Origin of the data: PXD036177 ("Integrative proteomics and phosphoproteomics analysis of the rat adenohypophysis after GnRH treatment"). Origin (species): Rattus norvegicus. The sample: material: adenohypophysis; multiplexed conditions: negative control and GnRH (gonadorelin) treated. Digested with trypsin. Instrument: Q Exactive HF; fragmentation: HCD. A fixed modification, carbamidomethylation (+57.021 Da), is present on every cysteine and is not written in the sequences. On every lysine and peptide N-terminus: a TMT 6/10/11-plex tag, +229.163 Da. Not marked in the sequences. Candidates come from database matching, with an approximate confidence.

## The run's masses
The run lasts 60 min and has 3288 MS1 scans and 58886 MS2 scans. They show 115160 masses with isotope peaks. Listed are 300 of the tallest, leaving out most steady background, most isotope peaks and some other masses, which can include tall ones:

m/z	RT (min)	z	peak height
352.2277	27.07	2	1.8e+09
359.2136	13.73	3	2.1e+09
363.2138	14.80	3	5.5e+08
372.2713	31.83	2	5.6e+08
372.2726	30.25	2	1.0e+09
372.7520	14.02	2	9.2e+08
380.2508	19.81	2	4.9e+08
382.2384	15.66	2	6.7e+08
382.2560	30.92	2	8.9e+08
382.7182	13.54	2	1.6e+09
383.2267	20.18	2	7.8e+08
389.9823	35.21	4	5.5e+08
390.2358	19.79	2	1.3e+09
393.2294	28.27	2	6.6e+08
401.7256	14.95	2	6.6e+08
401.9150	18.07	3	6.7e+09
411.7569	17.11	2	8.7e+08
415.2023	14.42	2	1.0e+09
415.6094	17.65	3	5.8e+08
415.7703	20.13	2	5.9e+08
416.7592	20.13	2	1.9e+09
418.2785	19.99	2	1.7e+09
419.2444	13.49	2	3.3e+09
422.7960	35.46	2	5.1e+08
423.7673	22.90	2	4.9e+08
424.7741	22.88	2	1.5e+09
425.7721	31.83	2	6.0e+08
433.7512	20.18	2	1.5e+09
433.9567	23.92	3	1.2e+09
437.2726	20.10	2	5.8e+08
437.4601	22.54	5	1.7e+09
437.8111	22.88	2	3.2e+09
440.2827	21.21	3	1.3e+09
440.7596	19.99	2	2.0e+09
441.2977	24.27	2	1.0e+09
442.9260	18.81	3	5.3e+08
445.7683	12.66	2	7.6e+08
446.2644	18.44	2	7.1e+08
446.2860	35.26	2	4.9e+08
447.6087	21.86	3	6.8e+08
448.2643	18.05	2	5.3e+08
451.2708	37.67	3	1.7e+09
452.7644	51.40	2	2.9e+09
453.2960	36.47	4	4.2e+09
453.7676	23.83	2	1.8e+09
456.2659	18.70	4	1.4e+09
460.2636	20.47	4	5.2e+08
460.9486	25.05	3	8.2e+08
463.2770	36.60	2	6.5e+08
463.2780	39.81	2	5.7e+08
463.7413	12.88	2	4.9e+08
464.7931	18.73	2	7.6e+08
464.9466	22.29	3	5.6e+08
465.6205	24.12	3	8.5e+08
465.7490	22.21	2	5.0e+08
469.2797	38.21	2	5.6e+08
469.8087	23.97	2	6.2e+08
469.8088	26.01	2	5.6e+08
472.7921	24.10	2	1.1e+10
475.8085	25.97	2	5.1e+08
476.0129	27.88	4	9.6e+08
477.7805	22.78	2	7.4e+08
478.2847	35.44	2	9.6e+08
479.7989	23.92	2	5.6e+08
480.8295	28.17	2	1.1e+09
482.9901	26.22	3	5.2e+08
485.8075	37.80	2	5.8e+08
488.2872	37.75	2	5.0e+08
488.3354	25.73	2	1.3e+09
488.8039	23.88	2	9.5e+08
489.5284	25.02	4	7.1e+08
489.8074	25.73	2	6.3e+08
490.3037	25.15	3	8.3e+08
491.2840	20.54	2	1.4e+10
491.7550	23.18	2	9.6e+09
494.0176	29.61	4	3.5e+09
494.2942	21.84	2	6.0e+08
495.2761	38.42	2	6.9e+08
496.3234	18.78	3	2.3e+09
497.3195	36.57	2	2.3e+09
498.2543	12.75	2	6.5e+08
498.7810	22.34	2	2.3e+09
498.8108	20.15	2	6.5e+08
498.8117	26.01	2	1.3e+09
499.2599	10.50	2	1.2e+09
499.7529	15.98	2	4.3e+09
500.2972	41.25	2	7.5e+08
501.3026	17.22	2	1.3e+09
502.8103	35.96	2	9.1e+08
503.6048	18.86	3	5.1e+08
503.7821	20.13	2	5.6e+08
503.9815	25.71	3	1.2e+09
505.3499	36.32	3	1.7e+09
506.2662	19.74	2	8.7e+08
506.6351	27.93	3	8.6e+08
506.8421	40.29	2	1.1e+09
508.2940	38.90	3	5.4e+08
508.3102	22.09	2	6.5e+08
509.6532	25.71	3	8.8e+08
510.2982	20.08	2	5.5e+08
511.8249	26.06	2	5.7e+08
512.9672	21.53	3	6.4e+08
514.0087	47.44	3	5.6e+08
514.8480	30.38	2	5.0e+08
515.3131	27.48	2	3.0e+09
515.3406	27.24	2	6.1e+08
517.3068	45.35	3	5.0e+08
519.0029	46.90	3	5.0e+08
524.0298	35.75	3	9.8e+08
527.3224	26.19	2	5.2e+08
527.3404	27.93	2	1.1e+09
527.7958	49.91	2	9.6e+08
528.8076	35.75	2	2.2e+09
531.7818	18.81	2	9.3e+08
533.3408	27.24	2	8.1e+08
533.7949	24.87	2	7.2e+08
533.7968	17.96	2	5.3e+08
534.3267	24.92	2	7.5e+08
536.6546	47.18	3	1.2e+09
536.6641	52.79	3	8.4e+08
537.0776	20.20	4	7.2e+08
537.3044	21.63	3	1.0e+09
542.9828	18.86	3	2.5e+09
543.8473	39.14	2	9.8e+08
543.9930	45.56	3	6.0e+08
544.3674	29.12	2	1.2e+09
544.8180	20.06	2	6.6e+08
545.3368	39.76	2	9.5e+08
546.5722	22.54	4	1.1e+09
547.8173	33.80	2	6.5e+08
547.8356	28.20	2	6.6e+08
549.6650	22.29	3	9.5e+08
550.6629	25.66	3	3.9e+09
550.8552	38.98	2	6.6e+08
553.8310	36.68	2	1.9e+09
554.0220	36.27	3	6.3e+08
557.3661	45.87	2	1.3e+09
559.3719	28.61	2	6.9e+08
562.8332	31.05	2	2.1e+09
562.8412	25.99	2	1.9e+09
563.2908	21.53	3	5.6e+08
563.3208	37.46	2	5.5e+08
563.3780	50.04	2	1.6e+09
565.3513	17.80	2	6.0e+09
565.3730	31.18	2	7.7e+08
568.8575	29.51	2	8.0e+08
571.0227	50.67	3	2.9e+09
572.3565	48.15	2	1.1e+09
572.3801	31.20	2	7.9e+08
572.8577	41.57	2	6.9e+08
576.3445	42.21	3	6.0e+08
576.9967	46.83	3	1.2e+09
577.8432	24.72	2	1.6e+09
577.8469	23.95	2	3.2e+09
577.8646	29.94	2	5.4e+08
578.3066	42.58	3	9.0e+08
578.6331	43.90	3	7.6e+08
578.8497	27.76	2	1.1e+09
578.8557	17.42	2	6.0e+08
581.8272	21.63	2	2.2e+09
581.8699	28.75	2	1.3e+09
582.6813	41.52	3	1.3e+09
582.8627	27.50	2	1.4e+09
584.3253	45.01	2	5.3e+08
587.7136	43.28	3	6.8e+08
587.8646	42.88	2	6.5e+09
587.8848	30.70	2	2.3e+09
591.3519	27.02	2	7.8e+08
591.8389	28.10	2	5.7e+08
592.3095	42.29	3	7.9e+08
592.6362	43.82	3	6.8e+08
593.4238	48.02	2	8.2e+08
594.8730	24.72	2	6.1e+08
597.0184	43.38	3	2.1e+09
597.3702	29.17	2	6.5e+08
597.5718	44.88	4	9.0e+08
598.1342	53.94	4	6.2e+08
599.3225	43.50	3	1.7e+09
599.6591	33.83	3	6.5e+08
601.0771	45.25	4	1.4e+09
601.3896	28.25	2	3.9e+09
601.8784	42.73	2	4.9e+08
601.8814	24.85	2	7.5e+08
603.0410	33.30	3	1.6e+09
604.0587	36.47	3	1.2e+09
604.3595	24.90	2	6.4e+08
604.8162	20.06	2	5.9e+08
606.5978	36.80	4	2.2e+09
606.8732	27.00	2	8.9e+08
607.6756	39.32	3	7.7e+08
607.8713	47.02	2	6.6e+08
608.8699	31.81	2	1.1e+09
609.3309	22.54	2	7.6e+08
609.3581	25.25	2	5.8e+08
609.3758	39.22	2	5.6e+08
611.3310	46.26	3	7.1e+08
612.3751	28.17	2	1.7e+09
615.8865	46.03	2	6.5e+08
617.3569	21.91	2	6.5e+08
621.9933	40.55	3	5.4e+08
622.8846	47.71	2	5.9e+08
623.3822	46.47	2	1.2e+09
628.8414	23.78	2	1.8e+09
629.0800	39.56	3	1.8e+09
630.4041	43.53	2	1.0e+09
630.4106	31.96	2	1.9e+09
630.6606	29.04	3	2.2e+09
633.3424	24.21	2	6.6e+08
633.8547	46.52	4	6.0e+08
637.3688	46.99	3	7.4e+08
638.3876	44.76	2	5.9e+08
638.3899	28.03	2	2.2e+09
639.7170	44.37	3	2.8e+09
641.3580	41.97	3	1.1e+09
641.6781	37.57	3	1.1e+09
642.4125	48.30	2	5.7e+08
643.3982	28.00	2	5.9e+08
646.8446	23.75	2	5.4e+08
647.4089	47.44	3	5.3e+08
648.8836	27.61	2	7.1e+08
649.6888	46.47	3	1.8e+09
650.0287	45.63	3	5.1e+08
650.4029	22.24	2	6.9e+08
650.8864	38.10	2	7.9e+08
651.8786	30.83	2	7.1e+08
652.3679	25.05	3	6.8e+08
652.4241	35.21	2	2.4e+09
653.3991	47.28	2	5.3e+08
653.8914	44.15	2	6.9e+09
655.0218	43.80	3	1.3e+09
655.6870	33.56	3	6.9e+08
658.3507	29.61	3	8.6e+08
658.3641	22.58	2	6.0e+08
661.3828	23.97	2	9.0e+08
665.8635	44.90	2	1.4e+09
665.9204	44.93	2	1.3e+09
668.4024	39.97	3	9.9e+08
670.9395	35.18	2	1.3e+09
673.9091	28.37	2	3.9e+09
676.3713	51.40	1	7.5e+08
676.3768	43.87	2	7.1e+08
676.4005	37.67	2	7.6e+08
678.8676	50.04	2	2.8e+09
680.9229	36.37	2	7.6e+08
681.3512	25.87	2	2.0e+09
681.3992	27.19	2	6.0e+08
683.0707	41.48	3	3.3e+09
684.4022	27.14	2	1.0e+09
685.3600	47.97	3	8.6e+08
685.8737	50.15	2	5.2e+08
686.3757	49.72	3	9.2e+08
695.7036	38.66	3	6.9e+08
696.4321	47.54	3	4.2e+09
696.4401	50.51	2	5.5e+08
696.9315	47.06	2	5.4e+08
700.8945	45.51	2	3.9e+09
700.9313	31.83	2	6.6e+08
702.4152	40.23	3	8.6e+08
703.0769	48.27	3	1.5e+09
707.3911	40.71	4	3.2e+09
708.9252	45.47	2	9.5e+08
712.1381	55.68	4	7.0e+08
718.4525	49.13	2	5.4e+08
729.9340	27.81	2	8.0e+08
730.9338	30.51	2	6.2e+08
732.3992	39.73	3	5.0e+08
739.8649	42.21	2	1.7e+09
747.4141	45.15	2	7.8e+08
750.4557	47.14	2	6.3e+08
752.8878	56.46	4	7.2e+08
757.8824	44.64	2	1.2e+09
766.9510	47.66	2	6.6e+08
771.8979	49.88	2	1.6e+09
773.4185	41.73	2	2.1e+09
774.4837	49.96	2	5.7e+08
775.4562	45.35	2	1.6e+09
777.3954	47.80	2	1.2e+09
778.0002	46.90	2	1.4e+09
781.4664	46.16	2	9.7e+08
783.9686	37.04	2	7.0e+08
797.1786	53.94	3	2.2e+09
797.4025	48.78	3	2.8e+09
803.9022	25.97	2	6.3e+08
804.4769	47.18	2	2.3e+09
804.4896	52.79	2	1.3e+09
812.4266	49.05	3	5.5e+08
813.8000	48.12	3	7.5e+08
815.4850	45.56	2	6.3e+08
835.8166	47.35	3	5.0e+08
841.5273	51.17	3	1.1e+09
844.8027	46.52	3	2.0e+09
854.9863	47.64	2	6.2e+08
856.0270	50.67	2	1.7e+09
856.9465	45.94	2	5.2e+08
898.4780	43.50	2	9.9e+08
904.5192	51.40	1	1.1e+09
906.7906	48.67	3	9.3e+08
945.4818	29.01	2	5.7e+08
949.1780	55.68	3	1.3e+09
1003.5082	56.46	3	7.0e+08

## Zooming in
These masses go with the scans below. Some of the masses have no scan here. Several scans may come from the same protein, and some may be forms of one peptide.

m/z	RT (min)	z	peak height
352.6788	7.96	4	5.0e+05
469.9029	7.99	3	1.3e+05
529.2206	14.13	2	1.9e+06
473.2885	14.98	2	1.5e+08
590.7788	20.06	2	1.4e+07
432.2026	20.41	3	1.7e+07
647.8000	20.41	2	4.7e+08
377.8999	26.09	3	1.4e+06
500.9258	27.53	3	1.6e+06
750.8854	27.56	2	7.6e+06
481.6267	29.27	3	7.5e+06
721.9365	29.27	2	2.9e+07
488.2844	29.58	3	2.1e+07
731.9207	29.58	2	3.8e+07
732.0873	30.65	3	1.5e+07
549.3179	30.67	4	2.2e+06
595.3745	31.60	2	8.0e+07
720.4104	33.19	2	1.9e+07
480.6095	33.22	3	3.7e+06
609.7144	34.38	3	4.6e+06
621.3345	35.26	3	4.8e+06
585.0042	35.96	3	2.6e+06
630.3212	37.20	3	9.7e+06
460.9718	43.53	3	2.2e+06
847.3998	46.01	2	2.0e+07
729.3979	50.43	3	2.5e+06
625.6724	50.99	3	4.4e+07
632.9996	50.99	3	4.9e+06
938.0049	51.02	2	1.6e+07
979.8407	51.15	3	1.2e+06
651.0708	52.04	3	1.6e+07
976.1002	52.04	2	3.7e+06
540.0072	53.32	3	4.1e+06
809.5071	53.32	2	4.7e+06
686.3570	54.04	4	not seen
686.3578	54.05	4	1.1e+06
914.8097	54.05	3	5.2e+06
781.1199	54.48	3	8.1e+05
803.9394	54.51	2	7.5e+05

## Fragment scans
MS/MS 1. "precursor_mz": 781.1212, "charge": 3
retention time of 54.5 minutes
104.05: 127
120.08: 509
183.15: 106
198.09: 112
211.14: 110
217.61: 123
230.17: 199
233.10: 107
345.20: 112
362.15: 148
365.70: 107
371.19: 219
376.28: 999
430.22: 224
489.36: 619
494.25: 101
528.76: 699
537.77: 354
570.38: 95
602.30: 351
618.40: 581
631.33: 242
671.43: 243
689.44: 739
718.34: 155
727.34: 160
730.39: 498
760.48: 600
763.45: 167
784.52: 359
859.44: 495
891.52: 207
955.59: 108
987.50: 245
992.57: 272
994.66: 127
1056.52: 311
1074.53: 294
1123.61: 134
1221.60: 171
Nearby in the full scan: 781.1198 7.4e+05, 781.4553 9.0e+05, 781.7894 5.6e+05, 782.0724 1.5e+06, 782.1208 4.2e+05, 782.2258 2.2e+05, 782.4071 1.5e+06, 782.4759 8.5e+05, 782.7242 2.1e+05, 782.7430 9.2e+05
Fragment assignments: 104.05 [imm M]; 230.17 [cleaved tag]; 671.43 [b5+]; 784.52 [b6+]; 994.66 [b8+]
Leading candidate: LLGASLPLLSDEQLQLVM[+15.9949]R
Conf.: 60%
Alternative assignments: none found
From: Myb-binding protein 1A (Mybbp1a, O35821), if the peptide is right

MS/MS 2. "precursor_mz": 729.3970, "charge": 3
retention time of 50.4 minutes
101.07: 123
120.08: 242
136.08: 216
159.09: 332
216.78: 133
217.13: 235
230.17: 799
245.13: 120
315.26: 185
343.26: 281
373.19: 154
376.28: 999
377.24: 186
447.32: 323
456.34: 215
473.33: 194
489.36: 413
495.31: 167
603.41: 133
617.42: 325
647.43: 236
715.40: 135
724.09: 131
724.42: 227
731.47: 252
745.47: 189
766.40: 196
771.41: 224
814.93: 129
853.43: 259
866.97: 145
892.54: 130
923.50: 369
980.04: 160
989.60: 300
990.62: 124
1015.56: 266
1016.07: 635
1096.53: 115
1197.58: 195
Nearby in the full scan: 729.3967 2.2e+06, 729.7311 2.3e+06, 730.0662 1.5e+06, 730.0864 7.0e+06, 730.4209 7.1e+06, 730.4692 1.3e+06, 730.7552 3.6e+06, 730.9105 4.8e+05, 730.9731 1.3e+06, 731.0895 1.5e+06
Fragment assignments: 101.07 [imm Q]; 120.08 [imm F]; 136.08 [imm Y]; 159.09 [imm W]; 217.13 [int(PF-CO)]; 230.17 [cleaved tag]; 245.13 [int(PF)]; 373.19 [int(PFQ)]; 376.28 [y1+]; 377.24 [b1+]; 489.36 [y2+]; 495.31 [y6++]; 617.42 [y3+]; 745.47 [y4+]; 766.40 [b4+]; 853.43 [b5+]; 892.54 [y5+]; 989.60 [y6+]; 1096.53 [b7+]; 1197.58 [b8+]
Leading candidate: FPYESWGTPFQQLK
Conf.: 99%
Alternative assignments: none found
From: mitogen-activated protein kinase kinase (Map2k3, F7EXM7)

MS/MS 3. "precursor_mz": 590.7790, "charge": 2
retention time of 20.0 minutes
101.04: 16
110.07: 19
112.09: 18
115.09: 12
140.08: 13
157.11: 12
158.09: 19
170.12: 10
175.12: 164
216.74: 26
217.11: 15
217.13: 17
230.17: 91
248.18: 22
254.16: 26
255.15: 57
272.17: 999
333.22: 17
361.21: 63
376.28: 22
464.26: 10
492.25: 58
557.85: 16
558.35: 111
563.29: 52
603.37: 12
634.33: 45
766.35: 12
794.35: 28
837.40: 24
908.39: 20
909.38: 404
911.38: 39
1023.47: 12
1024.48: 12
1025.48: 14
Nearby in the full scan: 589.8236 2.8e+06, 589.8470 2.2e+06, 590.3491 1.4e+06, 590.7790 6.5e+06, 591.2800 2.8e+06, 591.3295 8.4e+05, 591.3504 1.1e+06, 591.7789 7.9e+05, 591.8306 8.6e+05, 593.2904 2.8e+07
Fragment assignments: 112.09 [imm R-NH3]; 157.11 [y1-H2O+]; 158.09 [y1-NH3+]; 175.12 [y1+]; 230.17 [cleaved tag]; 254.16 [y2-H2O+]; 255.15 [y2-NH3+]; 272.17 [y2+]; 333.22 [a1+]; 361.21 [b1+]; 464.26 [a2+]; 492.25 [b2+]; 563.29 [b3+]; 634.33 [b4+]; 794.35 [b5+]; 909.38 [b6+]
Leading candidate: MMAACDPR
Conf.: 99%
Alternative assignments: none found
From: Tubulin beta-5 chain (Tubb5, P69897) (or a close relative)

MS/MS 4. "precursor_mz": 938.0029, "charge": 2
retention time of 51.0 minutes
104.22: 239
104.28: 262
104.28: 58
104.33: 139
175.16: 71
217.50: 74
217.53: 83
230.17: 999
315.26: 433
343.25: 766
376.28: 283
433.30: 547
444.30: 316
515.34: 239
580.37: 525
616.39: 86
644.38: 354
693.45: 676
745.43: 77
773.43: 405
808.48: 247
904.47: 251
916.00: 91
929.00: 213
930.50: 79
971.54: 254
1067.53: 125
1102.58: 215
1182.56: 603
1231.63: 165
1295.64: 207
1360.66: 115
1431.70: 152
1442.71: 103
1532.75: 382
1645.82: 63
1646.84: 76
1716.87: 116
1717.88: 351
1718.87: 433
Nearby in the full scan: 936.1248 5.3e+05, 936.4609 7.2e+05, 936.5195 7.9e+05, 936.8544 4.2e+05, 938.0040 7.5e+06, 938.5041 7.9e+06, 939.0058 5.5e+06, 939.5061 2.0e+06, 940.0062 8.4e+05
Fragment assignments: 230.17 [cleaved tag]; 315.26 [a1+]; 343.25 [b1+]; 376.28 [y1+]; 433.30 [y2+]; 444.30 [b2+]; 515.34 [b3+]; 580.37 [y3+]; 616.39 [a4+]; 644.38 [b4+]; 693.45 [y4+]; 745.43 [a5+]; 773.43 [b5+]; 808.48 [y5+]; 904.47 [b6+]; 929.00 [precursor-H2O++]; 971.54 [y6+]; 1067.53 [b7+]; 1102.58 [y7+]; 1182.56 [b8+]; 1231.63 [y8+]; 1295.64 [b9+]; 1360.66 [y9+]; 1431.70 [y10+]; 1442.71 [b10+]; 1532.75 [y11+]
Leading candidate: ITAEEMYDIFGK
Conf.: 99%
Alternative assignments: none found
From: Splicing factor 3B, subunit 6 (Sf3b6, M0R835)

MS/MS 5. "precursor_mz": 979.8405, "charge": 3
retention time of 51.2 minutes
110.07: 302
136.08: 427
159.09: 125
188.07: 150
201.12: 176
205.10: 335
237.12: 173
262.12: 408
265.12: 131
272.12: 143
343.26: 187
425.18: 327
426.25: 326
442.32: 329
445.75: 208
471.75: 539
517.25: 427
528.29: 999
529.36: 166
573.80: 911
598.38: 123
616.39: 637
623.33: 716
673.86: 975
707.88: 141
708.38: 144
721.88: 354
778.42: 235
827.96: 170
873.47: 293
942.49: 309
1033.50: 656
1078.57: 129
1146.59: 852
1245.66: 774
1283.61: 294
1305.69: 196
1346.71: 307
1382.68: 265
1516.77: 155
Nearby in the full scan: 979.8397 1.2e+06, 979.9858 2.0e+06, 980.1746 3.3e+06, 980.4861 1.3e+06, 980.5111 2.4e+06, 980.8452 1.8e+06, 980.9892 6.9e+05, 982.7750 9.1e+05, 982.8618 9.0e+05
Fragment assignments: 110.07 [imm H]; 136.08 [imm Y]; 343.26 [b1+]; 721.88 [b11++]; 778.42 [b12++]; 827.96 [b13++]; 1078.57 [b8+]; 1283.61 [y12+]; 1305.69 [b10+]; 1382.68 [y13+]
Leading candidate: LTTPTYGDLNHLVSATMSGVTTCLR
Conf.: 90%
Alternative assignments: none found
From: Tubulin beta-5 chain (Tubb5, P69897) (or a close relative)

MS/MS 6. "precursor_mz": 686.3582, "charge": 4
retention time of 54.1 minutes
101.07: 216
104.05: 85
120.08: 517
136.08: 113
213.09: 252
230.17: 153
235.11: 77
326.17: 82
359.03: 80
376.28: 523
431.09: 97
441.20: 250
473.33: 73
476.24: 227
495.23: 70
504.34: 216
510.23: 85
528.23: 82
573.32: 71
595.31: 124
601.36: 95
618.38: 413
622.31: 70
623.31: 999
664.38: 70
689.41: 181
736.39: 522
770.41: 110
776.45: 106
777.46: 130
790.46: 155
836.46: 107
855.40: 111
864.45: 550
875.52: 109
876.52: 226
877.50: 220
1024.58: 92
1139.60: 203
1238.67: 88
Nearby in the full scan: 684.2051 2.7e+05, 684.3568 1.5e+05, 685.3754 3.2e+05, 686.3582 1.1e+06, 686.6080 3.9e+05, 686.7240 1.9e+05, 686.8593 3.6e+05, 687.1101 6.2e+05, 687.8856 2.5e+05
Fragment assignments: 101.07 [imm Q]; 104.05 [imm M]; 120.08 [imm F]; 213.09 [int(PD)]; 230.17 [cleaved tag]; 235.11 [int(FS)]; 326.17 [int(PDL)]; 376.28 [y1+]; 441.20 [int(PDLD)]; 476.24 [b2+]; 504.34 [y2+]; 528.23 [int(PDLDS)]; 595.31 [a3+]; 601.36 [y3-NH3+]; 618.38 [y3+]; 623.31 [b3+]; 689.41 [y4+]; 736.39 [b4+]; 790.46 [y5+]; 836.46 [a5+]; 864.45 [b5+]; 877.50 [y6+]; 1139.60 [y8+]
Leading candidate: DMFLQPDLDSLVDFSTANQK
Conf.: 99%
Alternative assignments: none found
From: Myb-binding protein 1A (Mybbp1a, O35821)

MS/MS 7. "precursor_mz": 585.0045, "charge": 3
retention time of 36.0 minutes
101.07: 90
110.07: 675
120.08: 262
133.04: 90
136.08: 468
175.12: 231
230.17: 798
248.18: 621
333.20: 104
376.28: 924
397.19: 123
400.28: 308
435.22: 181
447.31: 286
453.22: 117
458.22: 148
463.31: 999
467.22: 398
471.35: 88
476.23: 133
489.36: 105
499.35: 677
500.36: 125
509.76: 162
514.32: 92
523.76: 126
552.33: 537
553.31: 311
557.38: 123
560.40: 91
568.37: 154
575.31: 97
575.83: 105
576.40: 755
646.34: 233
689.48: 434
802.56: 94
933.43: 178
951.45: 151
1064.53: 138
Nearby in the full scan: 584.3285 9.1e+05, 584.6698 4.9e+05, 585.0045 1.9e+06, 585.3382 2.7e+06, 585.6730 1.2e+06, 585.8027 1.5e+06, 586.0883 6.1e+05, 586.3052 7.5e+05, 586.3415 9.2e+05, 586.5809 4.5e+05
Fragment assignments: 230.17 [cleaved tag]; 376.28 [y1+]; 463.31 [y2+]; 576.40 [y3+]; 646.34 [b6+]; 689.48 [y4+]; 802.56 [y5+]; 933.43 [b9-H2O+]; 951.45 [b9+]; 1064.53 [b10+]
Leading candidate: GGTGSGM[+15.9949]GTLLISK
Conf.: 90%
Alternative assignments: none found
From: Tubulin beta-5 chain (Tubb5, P69897) (or a close relative)

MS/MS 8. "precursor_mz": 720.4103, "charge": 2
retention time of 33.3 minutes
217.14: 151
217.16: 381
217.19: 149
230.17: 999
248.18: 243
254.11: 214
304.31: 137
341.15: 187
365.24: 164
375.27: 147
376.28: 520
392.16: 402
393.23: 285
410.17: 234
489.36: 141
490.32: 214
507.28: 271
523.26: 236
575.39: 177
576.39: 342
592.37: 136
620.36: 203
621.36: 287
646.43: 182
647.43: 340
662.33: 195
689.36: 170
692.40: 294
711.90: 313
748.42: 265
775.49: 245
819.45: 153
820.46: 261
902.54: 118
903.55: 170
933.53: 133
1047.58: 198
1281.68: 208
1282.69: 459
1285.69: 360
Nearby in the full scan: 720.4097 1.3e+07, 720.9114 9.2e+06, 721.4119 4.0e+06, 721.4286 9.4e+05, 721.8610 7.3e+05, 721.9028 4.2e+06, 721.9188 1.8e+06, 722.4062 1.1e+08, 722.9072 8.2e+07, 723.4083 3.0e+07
Fragment assignments: 230.17 [cleaved tag]; 365.24 [a1+]; 376.28 [y1+]; 393.23 [b1+]; 490.32 [y2+]; 507.28 [b2+]; 592.37 [a3+]; 620.36 [b3+]; 621.36 [y3+]; 692.40 [y4+]; 711.90 [precursor-NH3++]; 748.42 [b4+]; 819.45 [b5+]; 820.46 [y5+]; 1047.58 [y7+]
Leading candidate: YNLQAMNK
Conf.: 99%
Alternative assignments: none found
From: Myb-binding protein 1A (Mybbp1a, O35821)

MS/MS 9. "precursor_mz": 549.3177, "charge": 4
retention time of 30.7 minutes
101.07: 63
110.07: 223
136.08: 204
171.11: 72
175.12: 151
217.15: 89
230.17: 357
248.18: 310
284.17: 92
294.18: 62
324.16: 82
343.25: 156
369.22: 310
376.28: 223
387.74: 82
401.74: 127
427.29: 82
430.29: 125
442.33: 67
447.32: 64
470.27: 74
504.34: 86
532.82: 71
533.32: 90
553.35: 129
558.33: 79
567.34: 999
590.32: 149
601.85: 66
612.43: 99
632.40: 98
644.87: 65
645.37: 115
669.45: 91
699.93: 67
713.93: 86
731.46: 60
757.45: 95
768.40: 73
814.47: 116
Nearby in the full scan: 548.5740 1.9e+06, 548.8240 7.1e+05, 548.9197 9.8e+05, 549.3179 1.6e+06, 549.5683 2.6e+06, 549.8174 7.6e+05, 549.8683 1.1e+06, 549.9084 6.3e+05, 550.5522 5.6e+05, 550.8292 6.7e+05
Fragment assignments: 175.12 [y1+]; 230.17 [cleaved tag]; 284.17 [y5++]; 294.18 [int(PPV)]; 343.25 [b1+]; 369.22 [y3+]; 430.29 [b2+]; 470.27 [y4+]; 558.33 [b6-H2O++]; 567.34 [b6++]; 590.32 [b3+]; 713.93 [b9++]; 757.45 [b10++]; 768.40 [y7+]; 814.47 [b11++]
Leading candidate: ISCVSKPPVSNPTPPR
Conf.: 99%
Alternative assignments: none found
From: mitogen-activated protein kinase kinase (Map2k3, F7EXM7)

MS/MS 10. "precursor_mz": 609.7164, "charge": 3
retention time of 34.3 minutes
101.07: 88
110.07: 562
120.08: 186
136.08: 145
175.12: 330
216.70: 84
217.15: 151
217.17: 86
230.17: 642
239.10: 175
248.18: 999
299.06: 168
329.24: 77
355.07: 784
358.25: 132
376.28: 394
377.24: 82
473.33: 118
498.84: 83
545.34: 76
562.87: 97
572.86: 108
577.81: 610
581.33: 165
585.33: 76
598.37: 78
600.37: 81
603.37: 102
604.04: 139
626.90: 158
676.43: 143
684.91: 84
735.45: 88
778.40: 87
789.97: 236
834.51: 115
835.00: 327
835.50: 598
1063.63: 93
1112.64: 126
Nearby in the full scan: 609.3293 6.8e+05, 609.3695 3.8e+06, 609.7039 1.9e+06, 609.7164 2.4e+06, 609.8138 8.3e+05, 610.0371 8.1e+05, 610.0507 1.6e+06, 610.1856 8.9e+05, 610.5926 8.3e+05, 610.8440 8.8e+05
Fragment assignments: 101.07 [imm Q]; 175.12 [y1+]; 230.17 [cleaved tag]; 358.25 [b2++]; 498.84 [b5++]; 562.87 [b6++]; 604.04 [precursor-NH3+++]; 626.90 [b7++]; 676.43 [b8++]; 735.45 [y11++]; 1112.64 [y10+]
Leading candidate: QKPALQQVLSTR
Conf.: 90%
Alternative assignments: none found
From: Mediator of RNA polymerase II transcription subunit 16 (Med16, A6K8V2)

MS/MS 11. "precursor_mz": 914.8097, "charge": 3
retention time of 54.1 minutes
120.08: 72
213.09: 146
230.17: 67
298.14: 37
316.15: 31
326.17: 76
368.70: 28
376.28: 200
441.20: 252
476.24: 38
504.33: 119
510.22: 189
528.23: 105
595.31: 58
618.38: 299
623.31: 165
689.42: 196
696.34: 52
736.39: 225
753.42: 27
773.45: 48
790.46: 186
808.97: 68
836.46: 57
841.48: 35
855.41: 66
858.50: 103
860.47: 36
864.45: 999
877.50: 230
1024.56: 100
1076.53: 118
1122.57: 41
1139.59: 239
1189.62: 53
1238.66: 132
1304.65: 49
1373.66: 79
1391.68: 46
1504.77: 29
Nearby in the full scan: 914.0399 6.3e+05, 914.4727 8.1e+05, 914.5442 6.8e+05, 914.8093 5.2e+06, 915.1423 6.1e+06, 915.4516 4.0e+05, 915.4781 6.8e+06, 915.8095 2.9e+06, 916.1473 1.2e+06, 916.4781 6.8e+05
Same neutral mass as scan 6, in a different charge state and at about the same time. The peaks in common include that scan's b5+, y1+, y2+, y3+, y4+, y5+, y6+ and y8+.
Fragment assignments: 120.08 [imm F]; 213.09 [int(PD)]; 230.17 [cleaved tag]; 298.14 [int(LDS-H2O)]; 316.15 [int(LDS)]; 326.17 [int(PDL)]; 376.28 [y1+]; 441.20 [int(PDLD)]; 476.24 [b2+]; 504.33 [y2+]; 528.23 [int(PDLDS)]; 595.31 [a3+]; 618.38 [y3+]; 623.31 [b3+]; 689.42 [y4+]; 736.39 [b4+]; 790.46 [y5+]; 836.46 [a5+]; 860.47 [y6-NH3+]; 864.45 [b5+]; 877.50 [y6+]; 1024.56 [y7+]; 1076.53 [b7+]; 1122.57 [y8-NH3+]; 1139.59 [y8+]; 1189.62 [b8+]; 1238.66 [y9+]; 1304.65 [b9+]; 1373.66 [b10-H2O+]; 1391.68 [b10+]; 1504.77 [b11+]
Leading candidate: DMFLQPDLDSLVDFSTANQK
Conf.: 99%
Alternative assignments: none found
From: Myb-binding protein 1A (Mybbp1a, O35821)

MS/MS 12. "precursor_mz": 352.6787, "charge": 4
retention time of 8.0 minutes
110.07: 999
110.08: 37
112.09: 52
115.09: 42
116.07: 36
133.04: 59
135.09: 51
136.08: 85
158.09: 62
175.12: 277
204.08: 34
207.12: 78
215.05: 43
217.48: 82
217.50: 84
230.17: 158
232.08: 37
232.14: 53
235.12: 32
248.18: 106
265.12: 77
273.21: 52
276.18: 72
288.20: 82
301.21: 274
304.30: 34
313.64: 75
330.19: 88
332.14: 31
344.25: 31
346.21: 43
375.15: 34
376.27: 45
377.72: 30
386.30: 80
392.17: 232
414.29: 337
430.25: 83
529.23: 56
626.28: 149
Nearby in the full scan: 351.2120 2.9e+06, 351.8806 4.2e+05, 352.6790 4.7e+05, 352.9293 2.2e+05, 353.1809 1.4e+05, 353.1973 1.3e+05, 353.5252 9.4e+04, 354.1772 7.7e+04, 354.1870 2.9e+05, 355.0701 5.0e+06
Fragment assignments: 110.07 [imm H]; 112.09 [imm R-NH3]; 133.04 [imm C(cam)]; 158.09 [y1-NH3+]; 175.12 [y1+]; 204.08 [int(AC-CO)]; 207.12 [int(PH-CO)]; 230.17 [cleaved tag]; 232.08 [int(AC)]; 232.14 [y2+]; 235.12 [int(PH)]; 265.12 [y4++]; 273.21 [a1+]; 276.18 [b3++]; 301.21 [b1+]; 313.64 [y5++]; 332.14 [y8+++]; 375.15 [y3-NH3+]; 386.30 [a2+]; 392.17 [y3+]; 414.29 [b2+]; 529.23 [y4+]; 626.28 [y5+]
Leading candidate: ALHACPHCGR
Conf.: 99%
Alternative assignments: none found
From: Zinc finger and BTB domain containing 9 (Zbtb9, A0A0U1RRY9)

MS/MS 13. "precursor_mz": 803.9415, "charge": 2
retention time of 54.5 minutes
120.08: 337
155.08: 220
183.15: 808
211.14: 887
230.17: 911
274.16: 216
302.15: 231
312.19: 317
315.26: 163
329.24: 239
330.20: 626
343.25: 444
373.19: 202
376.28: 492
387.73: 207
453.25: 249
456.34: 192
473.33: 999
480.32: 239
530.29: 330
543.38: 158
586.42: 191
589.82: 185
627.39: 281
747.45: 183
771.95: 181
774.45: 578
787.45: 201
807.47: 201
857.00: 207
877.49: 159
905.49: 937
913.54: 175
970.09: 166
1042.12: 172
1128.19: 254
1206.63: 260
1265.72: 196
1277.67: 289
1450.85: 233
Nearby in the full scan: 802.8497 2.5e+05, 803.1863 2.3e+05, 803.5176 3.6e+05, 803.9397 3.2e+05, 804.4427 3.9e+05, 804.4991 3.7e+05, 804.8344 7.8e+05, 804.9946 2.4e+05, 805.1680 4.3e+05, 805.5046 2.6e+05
Fragment assignments: 120.08 [imm F]; 230.17 [cleaved tag]; 302.15 [int(PGF)]; 312.19 [y3-H2O+]; 315.26 [a1+]; 330.20 [y3+]; 343.25 [b1+]; 373.19 [int(PGFA)]; 480.32 [b2+]; 530.29 [b7++]; 627.39 [b3+]; 774.45 [b4+]; 877.49 [a5+]; 905.49 [b5+]; 1206.63 [b8+]; 1277.67 [b9+]
Leading candidate: LHFFMPGFAPLT
Conf.: 99%
Alternative assignments: none found
From: Tubulin beta-5 chain (Tubb5, P69897) (or a close relative)

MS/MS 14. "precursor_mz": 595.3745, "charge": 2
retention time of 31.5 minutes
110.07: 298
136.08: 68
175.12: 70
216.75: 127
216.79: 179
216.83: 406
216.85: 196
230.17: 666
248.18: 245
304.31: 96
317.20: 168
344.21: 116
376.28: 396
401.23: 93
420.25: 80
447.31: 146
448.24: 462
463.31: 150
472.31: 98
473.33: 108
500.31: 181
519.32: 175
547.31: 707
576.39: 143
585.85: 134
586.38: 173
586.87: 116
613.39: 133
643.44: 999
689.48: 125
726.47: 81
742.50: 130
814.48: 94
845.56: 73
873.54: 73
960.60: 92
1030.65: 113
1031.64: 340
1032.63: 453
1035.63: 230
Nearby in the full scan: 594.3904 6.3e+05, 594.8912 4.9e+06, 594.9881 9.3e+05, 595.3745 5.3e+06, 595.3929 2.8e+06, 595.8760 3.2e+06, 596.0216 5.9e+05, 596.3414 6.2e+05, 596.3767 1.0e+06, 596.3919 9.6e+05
Fragment assignments: -
Leading candidate: unidentified

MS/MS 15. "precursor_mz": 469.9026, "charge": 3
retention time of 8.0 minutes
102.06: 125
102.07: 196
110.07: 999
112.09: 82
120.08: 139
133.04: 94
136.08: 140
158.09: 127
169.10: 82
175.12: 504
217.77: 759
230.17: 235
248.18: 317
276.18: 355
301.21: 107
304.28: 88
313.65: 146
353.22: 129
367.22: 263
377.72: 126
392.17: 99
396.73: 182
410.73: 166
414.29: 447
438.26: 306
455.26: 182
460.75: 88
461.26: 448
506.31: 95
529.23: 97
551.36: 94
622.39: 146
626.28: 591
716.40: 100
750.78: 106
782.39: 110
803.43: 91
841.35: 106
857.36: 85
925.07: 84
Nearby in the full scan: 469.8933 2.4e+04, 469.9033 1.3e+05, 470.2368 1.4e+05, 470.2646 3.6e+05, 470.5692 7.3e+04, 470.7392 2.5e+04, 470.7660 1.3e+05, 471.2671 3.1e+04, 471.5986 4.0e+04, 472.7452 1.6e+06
Same neutral mass as scan 12, at another charge and at about the same time. Shared peaks include scan 12's b1+, b2+, b3++, y1+, y3+, y4+, y5+ and y5++.
Fragment assignments: 110.07 [imm H]; 112.09 [imm R-NH3]; 133.04 [imm C(cam)]; 158.09 [y1-NH3+]; 175.12 [y1+]; 230.17 [cleaved tag]; 276.18 [b3++]; 301.21 [b1+]; 313.65 [y5++]; 392.17 [y3+]; 414.29 [b2+]; 529.23 [y4+]; 551.36 [b3+]; 622.39 [b4+]; 626.28 [y5+]; 857.36 [y7+]
Leading candidate: ALHACPHCGR
Conf.: 99%
Alternative assignments: none found
From: Zinc finger and BTB domain containing 9 (Zbtb9, A0A0U1RRY9)

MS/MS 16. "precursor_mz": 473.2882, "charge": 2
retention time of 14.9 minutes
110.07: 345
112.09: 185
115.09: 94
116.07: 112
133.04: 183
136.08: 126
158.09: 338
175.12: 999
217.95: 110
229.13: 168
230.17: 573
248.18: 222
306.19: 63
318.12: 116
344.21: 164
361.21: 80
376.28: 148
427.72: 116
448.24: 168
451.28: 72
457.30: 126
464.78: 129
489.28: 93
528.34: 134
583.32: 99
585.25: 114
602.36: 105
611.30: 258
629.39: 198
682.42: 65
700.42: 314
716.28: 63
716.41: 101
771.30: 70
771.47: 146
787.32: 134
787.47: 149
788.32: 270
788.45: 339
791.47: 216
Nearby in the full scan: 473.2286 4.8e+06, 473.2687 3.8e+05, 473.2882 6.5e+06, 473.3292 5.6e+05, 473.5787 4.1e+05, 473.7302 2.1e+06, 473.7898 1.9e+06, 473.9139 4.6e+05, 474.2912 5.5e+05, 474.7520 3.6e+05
Fragment assignments: 112.09 [imm R-NH3]; 158.09 [y1-NH3+]; 175.12 [y1+]; 229.13 [y2-NH3+]; 230.17 [cleaved tag]; 344.21 [b1+]; 457.30 [b2+]; 464.78 [precursor-NH3++]; 489.28 [y5+]; 528.34 [b3+]; 602.36 [y6+]; 629.39 [b4+]; 682.42 [b5-H2O+]; 700.42 [b5+]; 771.47 [b6+]
Leading candidate: NLATAAR
Conf.: 99%
Alternative assignments: none found
From: Prefoldin subunit 3 (Vbp1, A6KU95)

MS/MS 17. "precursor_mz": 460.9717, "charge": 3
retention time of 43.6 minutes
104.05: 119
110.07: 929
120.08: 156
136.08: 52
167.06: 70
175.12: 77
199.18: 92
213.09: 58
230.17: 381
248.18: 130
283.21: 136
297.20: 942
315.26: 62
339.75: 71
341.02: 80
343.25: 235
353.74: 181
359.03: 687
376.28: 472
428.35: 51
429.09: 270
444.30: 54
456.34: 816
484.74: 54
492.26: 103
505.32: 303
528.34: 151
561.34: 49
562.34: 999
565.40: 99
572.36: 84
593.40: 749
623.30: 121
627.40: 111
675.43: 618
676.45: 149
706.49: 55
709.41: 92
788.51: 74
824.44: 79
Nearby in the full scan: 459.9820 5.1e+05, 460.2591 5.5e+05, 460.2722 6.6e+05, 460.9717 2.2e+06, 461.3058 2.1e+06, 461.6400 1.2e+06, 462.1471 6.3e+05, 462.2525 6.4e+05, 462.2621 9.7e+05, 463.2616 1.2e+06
Fragment assignments: 110.07 [imm H]; 230.17 [cleaved tag]; 297.20 [b3++]; 315.26 [a1+]; 343.25 [b1+]; 353.74 [b4++]; 376.28 [y1+]; 428.35 [a2+]; 456.34 [b2+]; 505.32 [y2+]; 562.34 [y3+]; 565.40 [a3+]; 593.40 [b3+]; 675.43 [y4+]; 706.49 [b4+]; 788.51 [y5+]
Leading candidate: LIHLLGEK
Conf.: 99%
Alternative assignments: none found
From: Patatin-like phospholipase domain-containing protein 7 (Pnpla7, Q5BK26)

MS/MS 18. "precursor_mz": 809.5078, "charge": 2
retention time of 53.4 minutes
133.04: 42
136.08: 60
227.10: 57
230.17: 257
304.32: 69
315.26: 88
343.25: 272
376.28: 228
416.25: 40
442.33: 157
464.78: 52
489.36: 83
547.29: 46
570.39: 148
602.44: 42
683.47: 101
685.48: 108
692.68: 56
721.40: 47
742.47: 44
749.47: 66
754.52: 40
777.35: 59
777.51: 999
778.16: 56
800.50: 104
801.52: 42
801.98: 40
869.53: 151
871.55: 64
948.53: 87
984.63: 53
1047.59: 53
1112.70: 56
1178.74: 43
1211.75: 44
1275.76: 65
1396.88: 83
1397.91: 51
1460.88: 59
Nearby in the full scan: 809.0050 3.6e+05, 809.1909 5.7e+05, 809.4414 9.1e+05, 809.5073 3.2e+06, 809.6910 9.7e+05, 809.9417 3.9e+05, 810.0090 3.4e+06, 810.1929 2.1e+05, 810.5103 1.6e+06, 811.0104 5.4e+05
Fragment assignments: 230.17 [cleaved tag]; 315.26 [a1+]; 343.25 [b1+]; 376.28 [y1+]; 442.33 [b2+]; 489.36 [y2+]; 570.39 [b3+]; 602.44 [y3+]; 683.47 [b4+]; 685.48 [y4-CH4SO+]; 749.47 [y4+]; 754.52 [b5+]; 777.51 [precursor-CH4SO++]; 800.50 [precursor-H2O++]; 869.53 [b6+]; 871.55 [y6-CH4SO+]; 984.63 [y7-CH4SO+]; 1178.74 [b9-CH4SO+]; 1275.76 [y9+]
Leading candidate: LVQLADM[+15.9949]LLK
Conf.: 99%
Alternative assignments: none found
From: Myb-binding protein 1A (Mybbp1a, O35821)

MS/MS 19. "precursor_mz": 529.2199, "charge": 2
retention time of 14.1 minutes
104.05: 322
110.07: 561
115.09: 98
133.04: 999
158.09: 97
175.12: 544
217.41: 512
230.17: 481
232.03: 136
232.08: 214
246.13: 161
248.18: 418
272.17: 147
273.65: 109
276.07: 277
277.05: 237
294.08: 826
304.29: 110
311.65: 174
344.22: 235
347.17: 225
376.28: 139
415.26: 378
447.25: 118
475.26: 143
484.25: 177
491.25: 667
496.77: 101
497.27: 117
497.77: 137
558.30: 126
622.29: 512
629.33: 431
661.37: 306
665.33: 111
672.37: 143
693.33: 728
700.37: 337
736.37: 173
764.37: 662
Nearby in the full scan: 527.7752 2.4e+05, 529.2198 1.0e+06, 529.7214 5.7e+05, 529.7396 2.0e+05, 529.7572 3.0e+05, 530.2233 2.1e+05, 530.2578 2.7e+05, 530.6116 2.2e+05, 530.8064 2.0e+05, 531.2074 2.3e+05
Fragment assignments: 104.05 [imm M]; 133.04 [imm C(cam)]; 230.17 [cleaved tag]; 276.07 [y2-H2O+]; 294.08 [y2+]; 344.22 [b1+]; 491.25 [b2+]; 558.30 [b3-CH4SO+]; 622.29 [b3+]; 629.33 [b4-CH4SO+]; 665.33 [a4+]; 693.33 [b4+]; 700.37 [b5-CH4SO+]; 736.37 [a5+]; 764.37 [b5+]
Leading candidate: NM[+15.9949]MAACD
Conf.: 90%
Alternative assignments: NMM[+15.9949]AACD (confidence 10%)
The peaks do not settle the modification site.
From: Tubulin beta-5 chain (Tubb5, P69897) (or a close relative)

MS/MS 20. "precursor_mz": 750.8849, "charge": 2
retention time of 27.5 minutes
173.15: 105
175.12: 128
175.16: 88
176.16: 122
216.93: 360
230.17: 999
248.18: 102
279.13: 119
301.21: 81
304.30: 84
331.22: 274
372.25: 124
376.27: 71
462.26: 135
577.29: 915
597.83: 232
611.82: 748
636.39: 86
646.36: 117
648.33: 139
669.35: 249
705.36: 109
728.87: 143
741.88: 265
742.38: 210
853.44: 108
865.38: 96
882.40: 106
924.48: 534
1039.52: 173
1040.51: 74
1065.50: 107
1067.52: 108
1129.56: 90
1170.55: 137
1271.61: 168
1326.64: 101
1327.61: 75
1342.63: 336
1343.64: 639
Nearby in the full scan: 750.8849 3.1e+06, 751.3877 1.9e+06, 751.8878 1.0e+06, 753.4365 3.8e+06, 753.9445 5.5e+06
Fragment assignments: 230.17 [cleaved tag]; 279.13 [y2+]; 331.22 [b1+]; 462.26 [b2+]; 577.29 [b3+]; 611.82 [b7++]; 636.39 [y3+]; 646.36 [int(AGCK)]; 648.33 [b4+]; 741.88 [precursor-H2O++]; 742.38 [precursor-NH3++]; 853.44 [y5+]; 865.38 [b6+]; 924.48 [y6+]; 1039.52 [y7+]; 1170.55 [y8+]
Leading candidate: TMDAGCKPY
Conf.: 99%
Alternative assignments: none found
From: mitogen-activated protein kinase kinase (Map2k3, F7EXM7)

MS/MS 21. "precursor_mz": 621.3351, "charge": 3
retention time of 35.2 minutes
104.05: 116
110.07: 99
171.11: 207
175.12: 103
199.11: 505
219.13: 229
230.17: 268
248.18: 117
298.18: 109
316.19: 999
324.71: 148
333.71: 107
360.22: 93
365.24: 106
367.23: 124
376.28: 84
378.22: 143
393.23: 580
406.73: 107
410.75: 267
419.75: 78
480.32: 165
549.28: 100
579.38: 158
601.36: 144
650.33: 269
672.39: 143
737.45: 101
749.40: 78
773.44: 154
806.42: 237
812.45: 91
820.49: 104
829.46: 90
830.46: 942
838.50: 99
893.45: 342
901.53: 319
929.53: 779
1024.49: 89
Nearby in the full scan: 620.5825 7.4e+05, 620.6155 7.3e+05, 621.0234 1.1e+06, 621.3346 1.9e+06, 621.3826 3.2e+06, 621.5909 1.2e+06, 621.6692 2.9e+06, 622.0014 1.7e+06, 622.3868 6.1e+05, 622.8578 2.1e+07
Fragment assignments: 104.05 [imm M]; 110.07 [imm H]; 175.12 [y1+]; 230.17 [cleaved tag]; 324.71 [b4-H2O++]; 333.71 [b4++]; 360.22 [b5-H2O++]; 367.23 [b1+]; 410.75 [b6-H2O++]; 419.75 [b6++]; 480.32 [b2+]; 549.28 [y4+]; 579.38 [b3+]; 650.33 [y5+]; 737.45 [b5+]; 749.40 [y6+]; 806.42 [y7+]; 820.49 [b6-H2O+]; 838.50 [b6+]; 893.45 [y8+]; 1024.49 [y9+]
Leading candidate: HLVSATMSGVTTCLR
Conf.: 99%
Alternative assignments: none found
From: Tubulin beta-5 chain (Tubb5, P69897) (or a close relative)

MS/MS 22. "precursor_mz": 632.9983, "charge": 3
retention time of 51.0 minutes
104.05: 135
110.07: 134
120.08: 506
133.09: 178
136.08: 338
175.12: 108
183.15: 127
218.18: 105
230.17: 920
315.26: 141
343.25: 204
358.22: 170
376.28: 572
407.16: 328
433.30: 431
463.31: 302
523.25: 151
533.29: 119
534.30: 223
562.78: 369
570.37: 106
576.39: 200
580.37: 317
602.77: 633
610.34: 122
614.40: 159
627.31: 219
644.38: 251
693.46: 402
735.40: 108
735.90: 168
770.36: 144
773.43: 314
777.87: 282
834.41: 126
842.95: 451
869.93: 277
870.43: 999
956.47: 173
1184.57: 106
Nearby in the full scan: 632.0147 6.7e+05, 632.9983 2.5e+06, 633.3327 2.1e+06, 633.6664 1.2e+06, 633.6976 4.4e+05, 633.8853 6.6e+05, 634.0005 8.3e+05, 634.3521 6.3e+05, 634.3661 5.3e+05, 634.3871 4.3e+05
Against scan 4, this peptide measures about 21.98 Da heavier. Recurring here: that scan's b1+, b4+, b5+, y1+, y2+, y3+ and y4+.
Fragment assignments: 104.05 [imm M]; 120.08 [imm F]; 136.08 [imm Y]; 230.17 [cleaved tag]; 315.26 [a1+]; 343.25 [b1+]; 376.28 [y1+]; 433.30 [y2+]; 562.78 [y7++]; 580.37 [y3+]; 627.31 [y8++]; 644.38 [b4+]; 693.46 [y4+]; 773.43 [b5+]; 777.87 [y11++]
Leading candidate: ITAEEMYDIFGK plus a sodium ion in place of a proton (+21.982 Da), site not determined
Conf.: 90%
Alternative assignments: none found
From: Splicing factor 3B, subunit 6 (Sf3b6, M0R835)

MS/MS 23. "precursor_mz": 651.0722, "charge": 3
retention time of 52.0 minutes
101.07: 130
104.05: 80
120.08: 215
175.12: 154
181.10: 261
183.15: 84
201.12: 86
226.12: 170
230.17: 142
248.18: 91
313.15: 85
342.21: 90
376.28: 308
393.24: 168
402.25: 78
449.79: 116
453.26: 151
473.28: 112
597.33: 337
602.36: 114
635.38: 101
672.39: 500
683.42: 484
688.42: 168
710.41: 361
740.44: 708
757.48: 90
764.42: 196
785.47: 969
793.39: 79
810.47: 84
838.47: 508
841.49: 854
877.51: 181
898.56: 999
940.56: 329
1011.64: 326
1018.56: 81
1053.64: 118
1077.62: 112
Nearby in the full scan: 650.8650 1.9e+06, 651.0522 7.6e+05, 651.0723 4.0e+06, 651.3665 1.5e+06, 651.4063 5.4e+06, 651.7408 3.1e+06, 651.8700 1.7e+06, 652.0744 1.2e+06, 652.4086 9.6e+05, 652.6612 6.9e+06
Fragment assignments: 101.07 [imm Q]; 175.12 [y1+]; 201.12 [int(VT)]; 230.17 [cleaved tag]; 342.21 [y6++]; 402.25 [y3+]; 672.39 [b5+]; 683.42 [y6+]; 740.44 [y7+]; 757.48 [a6+]; 785.47 [b6+]; 841.49 [y8+]; 898.56 [b7+]; 940.56 [y9+]; 1011.64 [b8+]; 1053.64 [y10+]
Leading candidate: QLGSGLLLVTGPLALNR
Conf.: 99%
Alternative assignments: none found
From: Large ribosomal subunit protein eL6 (Rpl6, P21533)

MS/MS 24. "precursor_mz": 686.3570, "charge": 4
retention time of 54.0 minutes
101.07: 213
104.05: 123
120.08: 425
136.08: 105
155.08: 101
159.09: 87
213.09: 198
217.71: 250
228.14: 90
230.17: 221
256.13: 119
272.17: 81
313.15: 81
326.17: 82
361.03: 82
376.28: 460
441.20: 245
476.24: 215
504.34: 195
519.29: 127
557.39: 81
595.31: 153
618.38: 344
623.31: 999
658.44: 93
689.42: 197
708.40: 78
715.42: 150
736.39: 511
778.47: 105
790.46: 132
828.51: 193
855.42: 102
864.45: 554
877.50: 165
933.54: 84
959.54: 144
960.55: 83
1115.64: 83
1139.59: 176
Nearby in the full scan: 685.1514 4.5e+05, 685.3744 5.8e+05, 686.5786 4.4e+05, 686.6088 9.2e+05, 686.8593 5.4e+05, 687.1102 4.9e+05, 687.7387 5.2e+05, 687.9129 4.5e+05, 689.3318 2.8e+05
The same precursor as scan 6 and at about the same time. Recurring here: that scan's b5+, y1+, y2+, y3+, y4+, y5+, y6+ and y8+.
Fragment assignments: 101.07 [imm Q]; 104.05 [imm M]; 120.08 [imm F]; 213.09 [int(PD)]; 230.17 [cleaved tag]; 326.17 [int(PDL)]; 376.28 [y1+]; 441.20 [int(PDLD)]; 476.24 [b2+]; 504.34 [y2+]; 595.31 [a3+]; 618.38 [y3+]; 623.31 [b3+]; 689.42 [y4+]; 736.39 [b4+]; 790.46 [y5+]; 864.45 [b5+]; 877.50 [y6+]; 1139.59 [y8+]
Leading candidate: DMFLQPDLDSLVDFSTANQK
Conf.: 99%
Alternative assignments: none found
From: Myb-binding protein 1A (Mybbp1a, O35821)

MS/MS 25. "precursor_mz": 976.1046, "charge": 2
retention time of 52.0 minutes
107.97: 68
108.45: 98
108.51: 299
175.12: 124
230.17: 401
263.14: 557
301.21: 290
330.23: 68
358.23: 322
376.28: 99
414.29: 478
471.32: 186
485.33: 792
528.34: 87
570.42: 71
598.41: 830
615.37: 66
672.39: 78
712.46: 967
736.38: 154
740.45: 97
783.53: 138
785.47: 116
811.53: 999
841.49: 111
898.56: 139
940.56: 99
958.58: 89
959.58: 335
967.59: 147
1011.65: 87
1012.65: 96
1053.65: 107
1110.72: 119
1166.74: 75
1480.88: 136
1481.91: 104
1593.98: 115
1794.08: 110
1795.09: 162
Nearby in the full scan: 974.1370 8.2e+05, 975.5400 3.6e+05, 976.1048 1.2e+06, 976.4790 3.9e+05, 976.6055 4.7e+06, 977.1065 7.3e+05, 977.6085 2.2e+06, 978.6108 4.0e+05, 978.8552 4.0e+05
Same neutral mass as scan 23, at another charge and at about the same time. The peaks in common include that scan's b6+, b7+, b8+, y1+, y7+, y8+, y9+ and y10+.
Fragment assignments: 175.12 [y1+]; 230.17 [cleaved tag]; 330.23 [a1+]; 358.23 [b1+]; 471.32 [b2+]; 528.34 [b3+]; 615.37 [b4+]; 672.39 [b5+]; 740.45 [y7+]; 785.47 [b6+]; 841.49 [y8+]; 898.56 [b7+]; 940.56 [y9+]; 967.59 [precursor-NH3++]; 1011.65 [b8+]; 1012.65 [b8+ M+1]; 1053.65 [y10+]; 1110.72 [b9+]; 1166.74 [y11+]; 1480.88 [y15+]; 1593.98 [y16+]
Leading candidate: QLGSGLLLVTGPLALNR
Conf.: 99%
Alternative assignments: none found
From: Large ribosomal subunit protein eL6 (Rpl6, P21533)

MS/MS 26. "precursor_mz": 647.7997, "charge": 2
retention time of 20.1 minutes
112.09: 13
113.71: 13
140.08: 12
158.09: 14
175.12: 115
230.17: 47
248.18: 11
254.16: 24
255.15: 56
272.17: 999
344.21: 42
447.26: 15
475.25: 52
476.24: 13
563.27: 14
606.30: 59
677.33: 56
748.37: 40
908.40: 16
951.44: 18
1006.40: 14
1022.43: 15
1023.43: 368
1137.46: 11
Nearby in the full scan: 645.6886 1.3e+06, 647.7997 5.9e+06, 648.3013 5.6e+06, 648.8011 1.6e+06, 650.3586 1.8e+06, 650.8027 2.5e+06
Compared with scan 3, this peptide measures about 114.04 Da heavier. The peaks in common include scan 3's y1+ and y2+. Moved by the same mass: scan 3's b1+ to 475.25 (b2+ here), b2+ to 606.30 (b3+ here), b3+ to 677.33 (b4+ here), b4+ to 748.37 (b5+ here), b5+ to 908.40 (b6+ here).
Fragment assignments: 112.09 [imm R-NH3]; 158.09 [y1-NH3+]; 175.12 [y1+]; 230.17 [cleaved tag]; 254.16 [y2-H2O+]; 255.15 [y2-NH3+]; 272.17 [y2+]; 344.21 [b1+]; 447.26 [a2+]; 475.25 [b2+]; 606.30 [b3+]; 677.33 [b4+]; 748.37 [b5+]; 908.40 [b6+]; 1006.40 [b7-NH3+]; 1023.43 [b7+]
Leading candidate: NMMAACDPR
Conf.: 99%
Alternative assignments: none found
From: Tubulin beta-5 chain (Tubb5, P69897) (or a close relative)

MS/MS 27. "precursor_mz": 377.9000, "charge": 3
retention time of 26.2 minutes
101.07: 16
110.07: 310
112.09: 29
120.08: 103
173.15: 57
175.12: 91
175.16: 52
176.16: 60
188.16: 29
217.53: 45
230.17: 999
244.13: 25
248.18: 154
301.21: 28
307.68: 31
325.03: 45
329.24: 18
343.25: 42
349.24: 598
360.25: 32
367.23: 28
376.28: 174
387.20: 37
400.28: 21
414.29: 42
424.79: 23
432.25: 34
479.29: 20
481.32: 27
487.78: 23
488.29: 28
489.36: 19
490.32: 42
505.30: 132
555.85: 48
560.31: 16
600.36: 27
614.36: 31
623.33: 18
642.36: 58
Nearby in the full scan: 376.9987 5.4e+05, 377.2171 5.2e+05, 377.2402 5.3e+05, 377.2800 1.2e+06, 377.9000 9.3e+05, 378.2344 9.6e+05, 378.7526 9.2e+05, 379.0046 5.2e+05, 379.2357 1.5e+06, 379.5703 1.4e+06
Fragment assignments: -
Leading candidate: no confident match

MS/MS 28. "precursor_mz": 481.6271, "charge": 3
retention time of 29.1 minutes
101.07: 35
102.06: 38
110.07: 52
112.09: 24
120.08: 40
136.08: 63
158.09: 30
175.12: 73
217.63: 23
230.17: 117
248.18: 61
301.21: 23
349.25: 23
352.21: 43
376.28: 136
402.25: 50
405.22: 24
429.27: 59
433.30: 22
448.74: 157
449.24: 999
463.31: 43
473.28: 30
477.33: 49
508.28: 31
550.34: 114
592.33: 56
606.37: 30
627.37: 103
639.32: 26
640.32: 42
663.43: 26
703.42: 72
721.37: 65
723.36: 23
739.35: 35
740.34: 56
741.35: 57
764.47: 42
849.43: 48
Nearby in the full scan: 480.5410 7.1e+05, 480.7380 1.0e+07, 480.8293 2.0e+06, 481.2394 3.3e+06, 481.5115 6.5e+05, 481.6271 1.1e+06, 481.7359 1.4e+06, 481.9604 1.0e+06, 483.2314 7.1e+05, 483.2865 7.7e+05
Fragment assignments: 101.07 [imm Q]; 102.06 [imm E]; 230.17 [cleaved tag]; 301.21 [b1+]; 352.21 [y4++]; 376.28 [y1+]; 402.25 [b2+]; 477.33 [y2+]; 606.37 [y3+]; 627.37 [b4+]; 703.42 [y4+]
Leading candidate: ATPQIPETK
Conf.: 99%
Alternative assignments: none found
From: Myb-binding protein 1A (Mybbp1a, O35821)

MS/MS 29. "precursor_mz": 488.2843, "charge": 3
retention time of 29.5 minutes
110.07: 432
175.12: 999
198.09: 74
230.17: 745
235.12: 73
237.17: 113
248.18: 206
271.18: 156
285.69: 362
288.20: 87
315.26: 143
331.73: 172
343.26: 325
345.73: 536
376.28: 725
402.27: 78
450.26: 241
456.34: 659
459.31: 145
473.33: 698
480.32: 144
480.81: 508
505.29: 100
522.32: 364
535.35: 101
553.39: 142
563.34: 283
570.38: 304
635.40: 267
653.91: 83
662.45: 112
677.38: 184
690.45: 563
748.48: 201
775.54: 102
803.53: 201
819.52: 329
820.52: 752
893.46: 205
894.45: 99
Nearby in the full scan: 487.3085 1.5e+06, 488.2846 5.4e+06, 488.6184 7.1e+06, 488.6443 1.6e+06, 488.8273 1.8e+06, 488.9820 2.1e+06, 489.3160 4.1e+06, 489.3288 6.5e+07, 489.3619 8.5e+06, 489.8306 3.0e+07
Fragment assignments: 230.17 [cleaved tag]; 237.17 [y2++]; 285.69 [y3++]; 376.28 [y1+]; 450.26 [b2+]; 473.33 [y2+]; 535.35 [a3+]; 563.34 [b3+]; 570.38 [y3+]; 677.38 [b4+]; 893.46 [b6+]
Leading candidate: YGINTDPPK
Conf.: 99%
Alternative assignments: none found
From: Splicing factor 3B, subunit 6 (Sf3b6, M0R835)

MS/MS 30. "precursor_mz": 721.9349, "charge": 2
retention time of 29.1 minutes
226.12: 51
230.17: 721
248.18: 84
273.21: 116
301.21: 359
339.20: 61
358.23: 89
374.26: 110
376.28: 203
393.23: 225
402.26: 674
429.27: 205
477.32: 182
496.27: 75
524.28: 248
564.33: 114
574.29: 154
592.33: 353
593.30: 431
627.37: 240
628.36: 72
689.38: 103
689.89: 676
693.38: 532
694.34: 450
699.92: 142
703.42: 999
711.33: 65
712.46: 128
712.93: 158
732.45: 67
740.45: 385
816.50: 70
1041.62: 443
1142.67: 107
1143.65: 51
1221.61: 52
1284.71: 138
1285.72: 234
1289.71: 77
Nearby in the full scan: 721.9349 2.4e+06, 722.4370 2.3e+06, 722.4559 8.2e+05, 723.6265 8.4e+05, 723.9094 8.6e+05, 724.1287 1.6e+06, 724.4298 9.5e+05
Same neutral mass as scan 28, at another charge and at about the same time. The peaks in common include that scan's b1+, b2+, b4+, y1+, y2+ and y4+.
Fragment assignments: 226.12 [int(PQ)]; 230.17 [cleaved tag]; 273.21 [a1+]; 301.21 [b1+]; 339.20 [int(PQI)]; 374.26 [a2+]; 376.28 [y1+]; 402.26 [b2+]; 477.32 [y2+]; 627.37 [b4+]; 703.42 [y4+]; 712.46 [a5+]; 712.93 [precursor-H2O++]; 740.45 [b5+]; 1041.62 [y7+]; 1142.67 [y8+]
Leading candidate: ATPQIPETK
Conf.: 99%
Alternative assignments: none found
From: Myb-binding protein 1A (Mybbp1a, O35821)

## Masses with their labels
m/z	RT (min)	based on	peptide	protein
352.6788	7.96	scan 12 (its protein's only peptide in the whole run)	ALHACPHCGR	Zbtb9 (rests on one peptide)
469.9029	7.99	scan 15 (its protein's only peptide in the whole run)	ALHACPHCGR	Zbtb9 (rests on one peptide)
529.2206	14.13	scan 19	NM[+15.9949]MAACD (site uncertain)	Tubb5 (or a close relative)
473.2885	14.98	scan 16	NLATAAR	Vbp1
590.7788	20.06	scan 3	MMAACDPR	Tubb5 (or a close relative)
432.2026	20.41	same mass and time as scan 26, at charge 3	NMMAACDPR	Tubb5 (or a close relative)
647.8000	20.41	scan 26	NMMAACDPR	Tubb5 (or a close relative)
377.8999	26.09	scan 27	unassigned	-
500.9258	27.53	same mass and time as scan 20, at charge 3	TMDAGCKPY	Map2k3
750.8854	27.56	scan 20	TMDAGCKPY	Map2k3
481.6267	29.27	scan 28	ATPQIPETK	Mybbp1a
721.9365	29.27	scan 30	ATPQIPETK	Mybbp1a
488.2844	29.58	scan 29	YGINTDPPK	Sf3b6
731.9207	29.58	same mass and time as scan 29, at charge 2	YGINTDPPK	Sf3b6
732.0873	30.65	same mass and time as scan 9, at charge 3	ISCVSKPPVSNPTPPR	Map2k3
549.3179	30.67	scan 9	ISCVSKPPVSNPTPPR	Map2k3
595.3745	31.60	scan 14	unassigned	-
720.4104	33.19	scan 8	YNLQAMNK	Mybbp1a
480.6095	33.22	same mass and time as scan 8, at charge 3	YNLQAMNK	Mybbp1a
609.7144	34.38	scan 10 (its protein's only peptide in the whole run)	QKPALQQVLSTR	Med16 (rests on one peptide)
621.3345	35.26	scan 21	HLVSATMSGVTTCLR	Tubb5 (or a close relative)
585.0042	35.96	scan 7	GGTGSGM[+15.9949]GTLLISK	Tubb5 (or a close relative)
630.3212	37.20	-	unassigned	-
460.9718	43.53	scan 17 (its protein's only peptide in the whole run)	LIHLLGEK	Pnpla7 (rests on one peptide)
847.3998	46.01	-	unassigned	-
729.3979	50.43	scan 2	FPYESWGTPFQQLK	Map2k3
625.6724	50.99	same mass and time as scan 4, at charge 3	ITAEEMYDIFGK	Sf3b6
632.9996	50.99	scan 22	ITAEEMYDIFGK, carrying a sodium ion in place of a proton (+21.982 Da) at an undetermined site	Sf3b6
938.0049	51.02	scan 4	ITAEEMYDIFGK	Sf3b6
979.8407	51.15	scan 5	LTTPTYGDLNHLVSATMSGVTTCLR	Tubb5 (or a close relative)
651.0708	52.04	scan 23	QLGSGLLLVTGPLALNR	Rpl6
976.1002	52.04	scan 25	QLGSGLLLVTGPLALNR	Rpl6
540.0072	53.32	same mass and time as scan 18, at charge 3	LVQLADM[+15.9949]LLK	Mybbp1a
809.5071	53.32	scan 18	LVQLADM[+15.9949]LLK	Mybbp1a
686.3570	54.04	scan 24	DMFLQPDLDSLVDFSTANQK	Mybbp1a
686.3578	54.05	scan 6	DMFLQPDLDSLVDFSTANQK	Mybbp1a
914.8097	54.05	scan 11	DMFLQPDLDSLVDFSTANQK	Mybbp1a
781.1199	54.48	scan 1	LLGASLPLLSDEQLQLVM[+15.9949]R (uncertain)	Mybbp1a, if the peptide is right
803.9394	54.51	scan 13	LHFFMPGFAPLT	Tubb5 (or a close relative)

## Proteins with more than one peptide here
- Scans 2, 9 and 20: 3 peptides of mitogen-activated protein kinase kinase (Map2k3, F7EXM7). These scans cover residues 114-129, 309-317 and 353-366 of its 434 residues.
- Scans 3, 5, 7, 13, 19, 21 and 26: 7 peptides of Tubulin beta-5 chain (Tubb5, P69897). These scans cover residues 141-154, 217-241, 263-274 and 298-306 of its 444 residues. Each could also come from a close relative.
- Scans 4, 22 and 29: 2 peptides of Splicing factor 3B, subunit 6 (Sf3b6, M0R835). These scans cover residues 29-40 and 118-126 of its 126 residues.
- Scans 6, 8, 11, 18, 24, 28 and 30: 4 peptides of Myb-binding protein 1A (Mybbp1a, O35821). These scans cover residues 117-124, 410-429, 488-496 and 543-552 of its 1344 residues. Scan 1 may belong here too.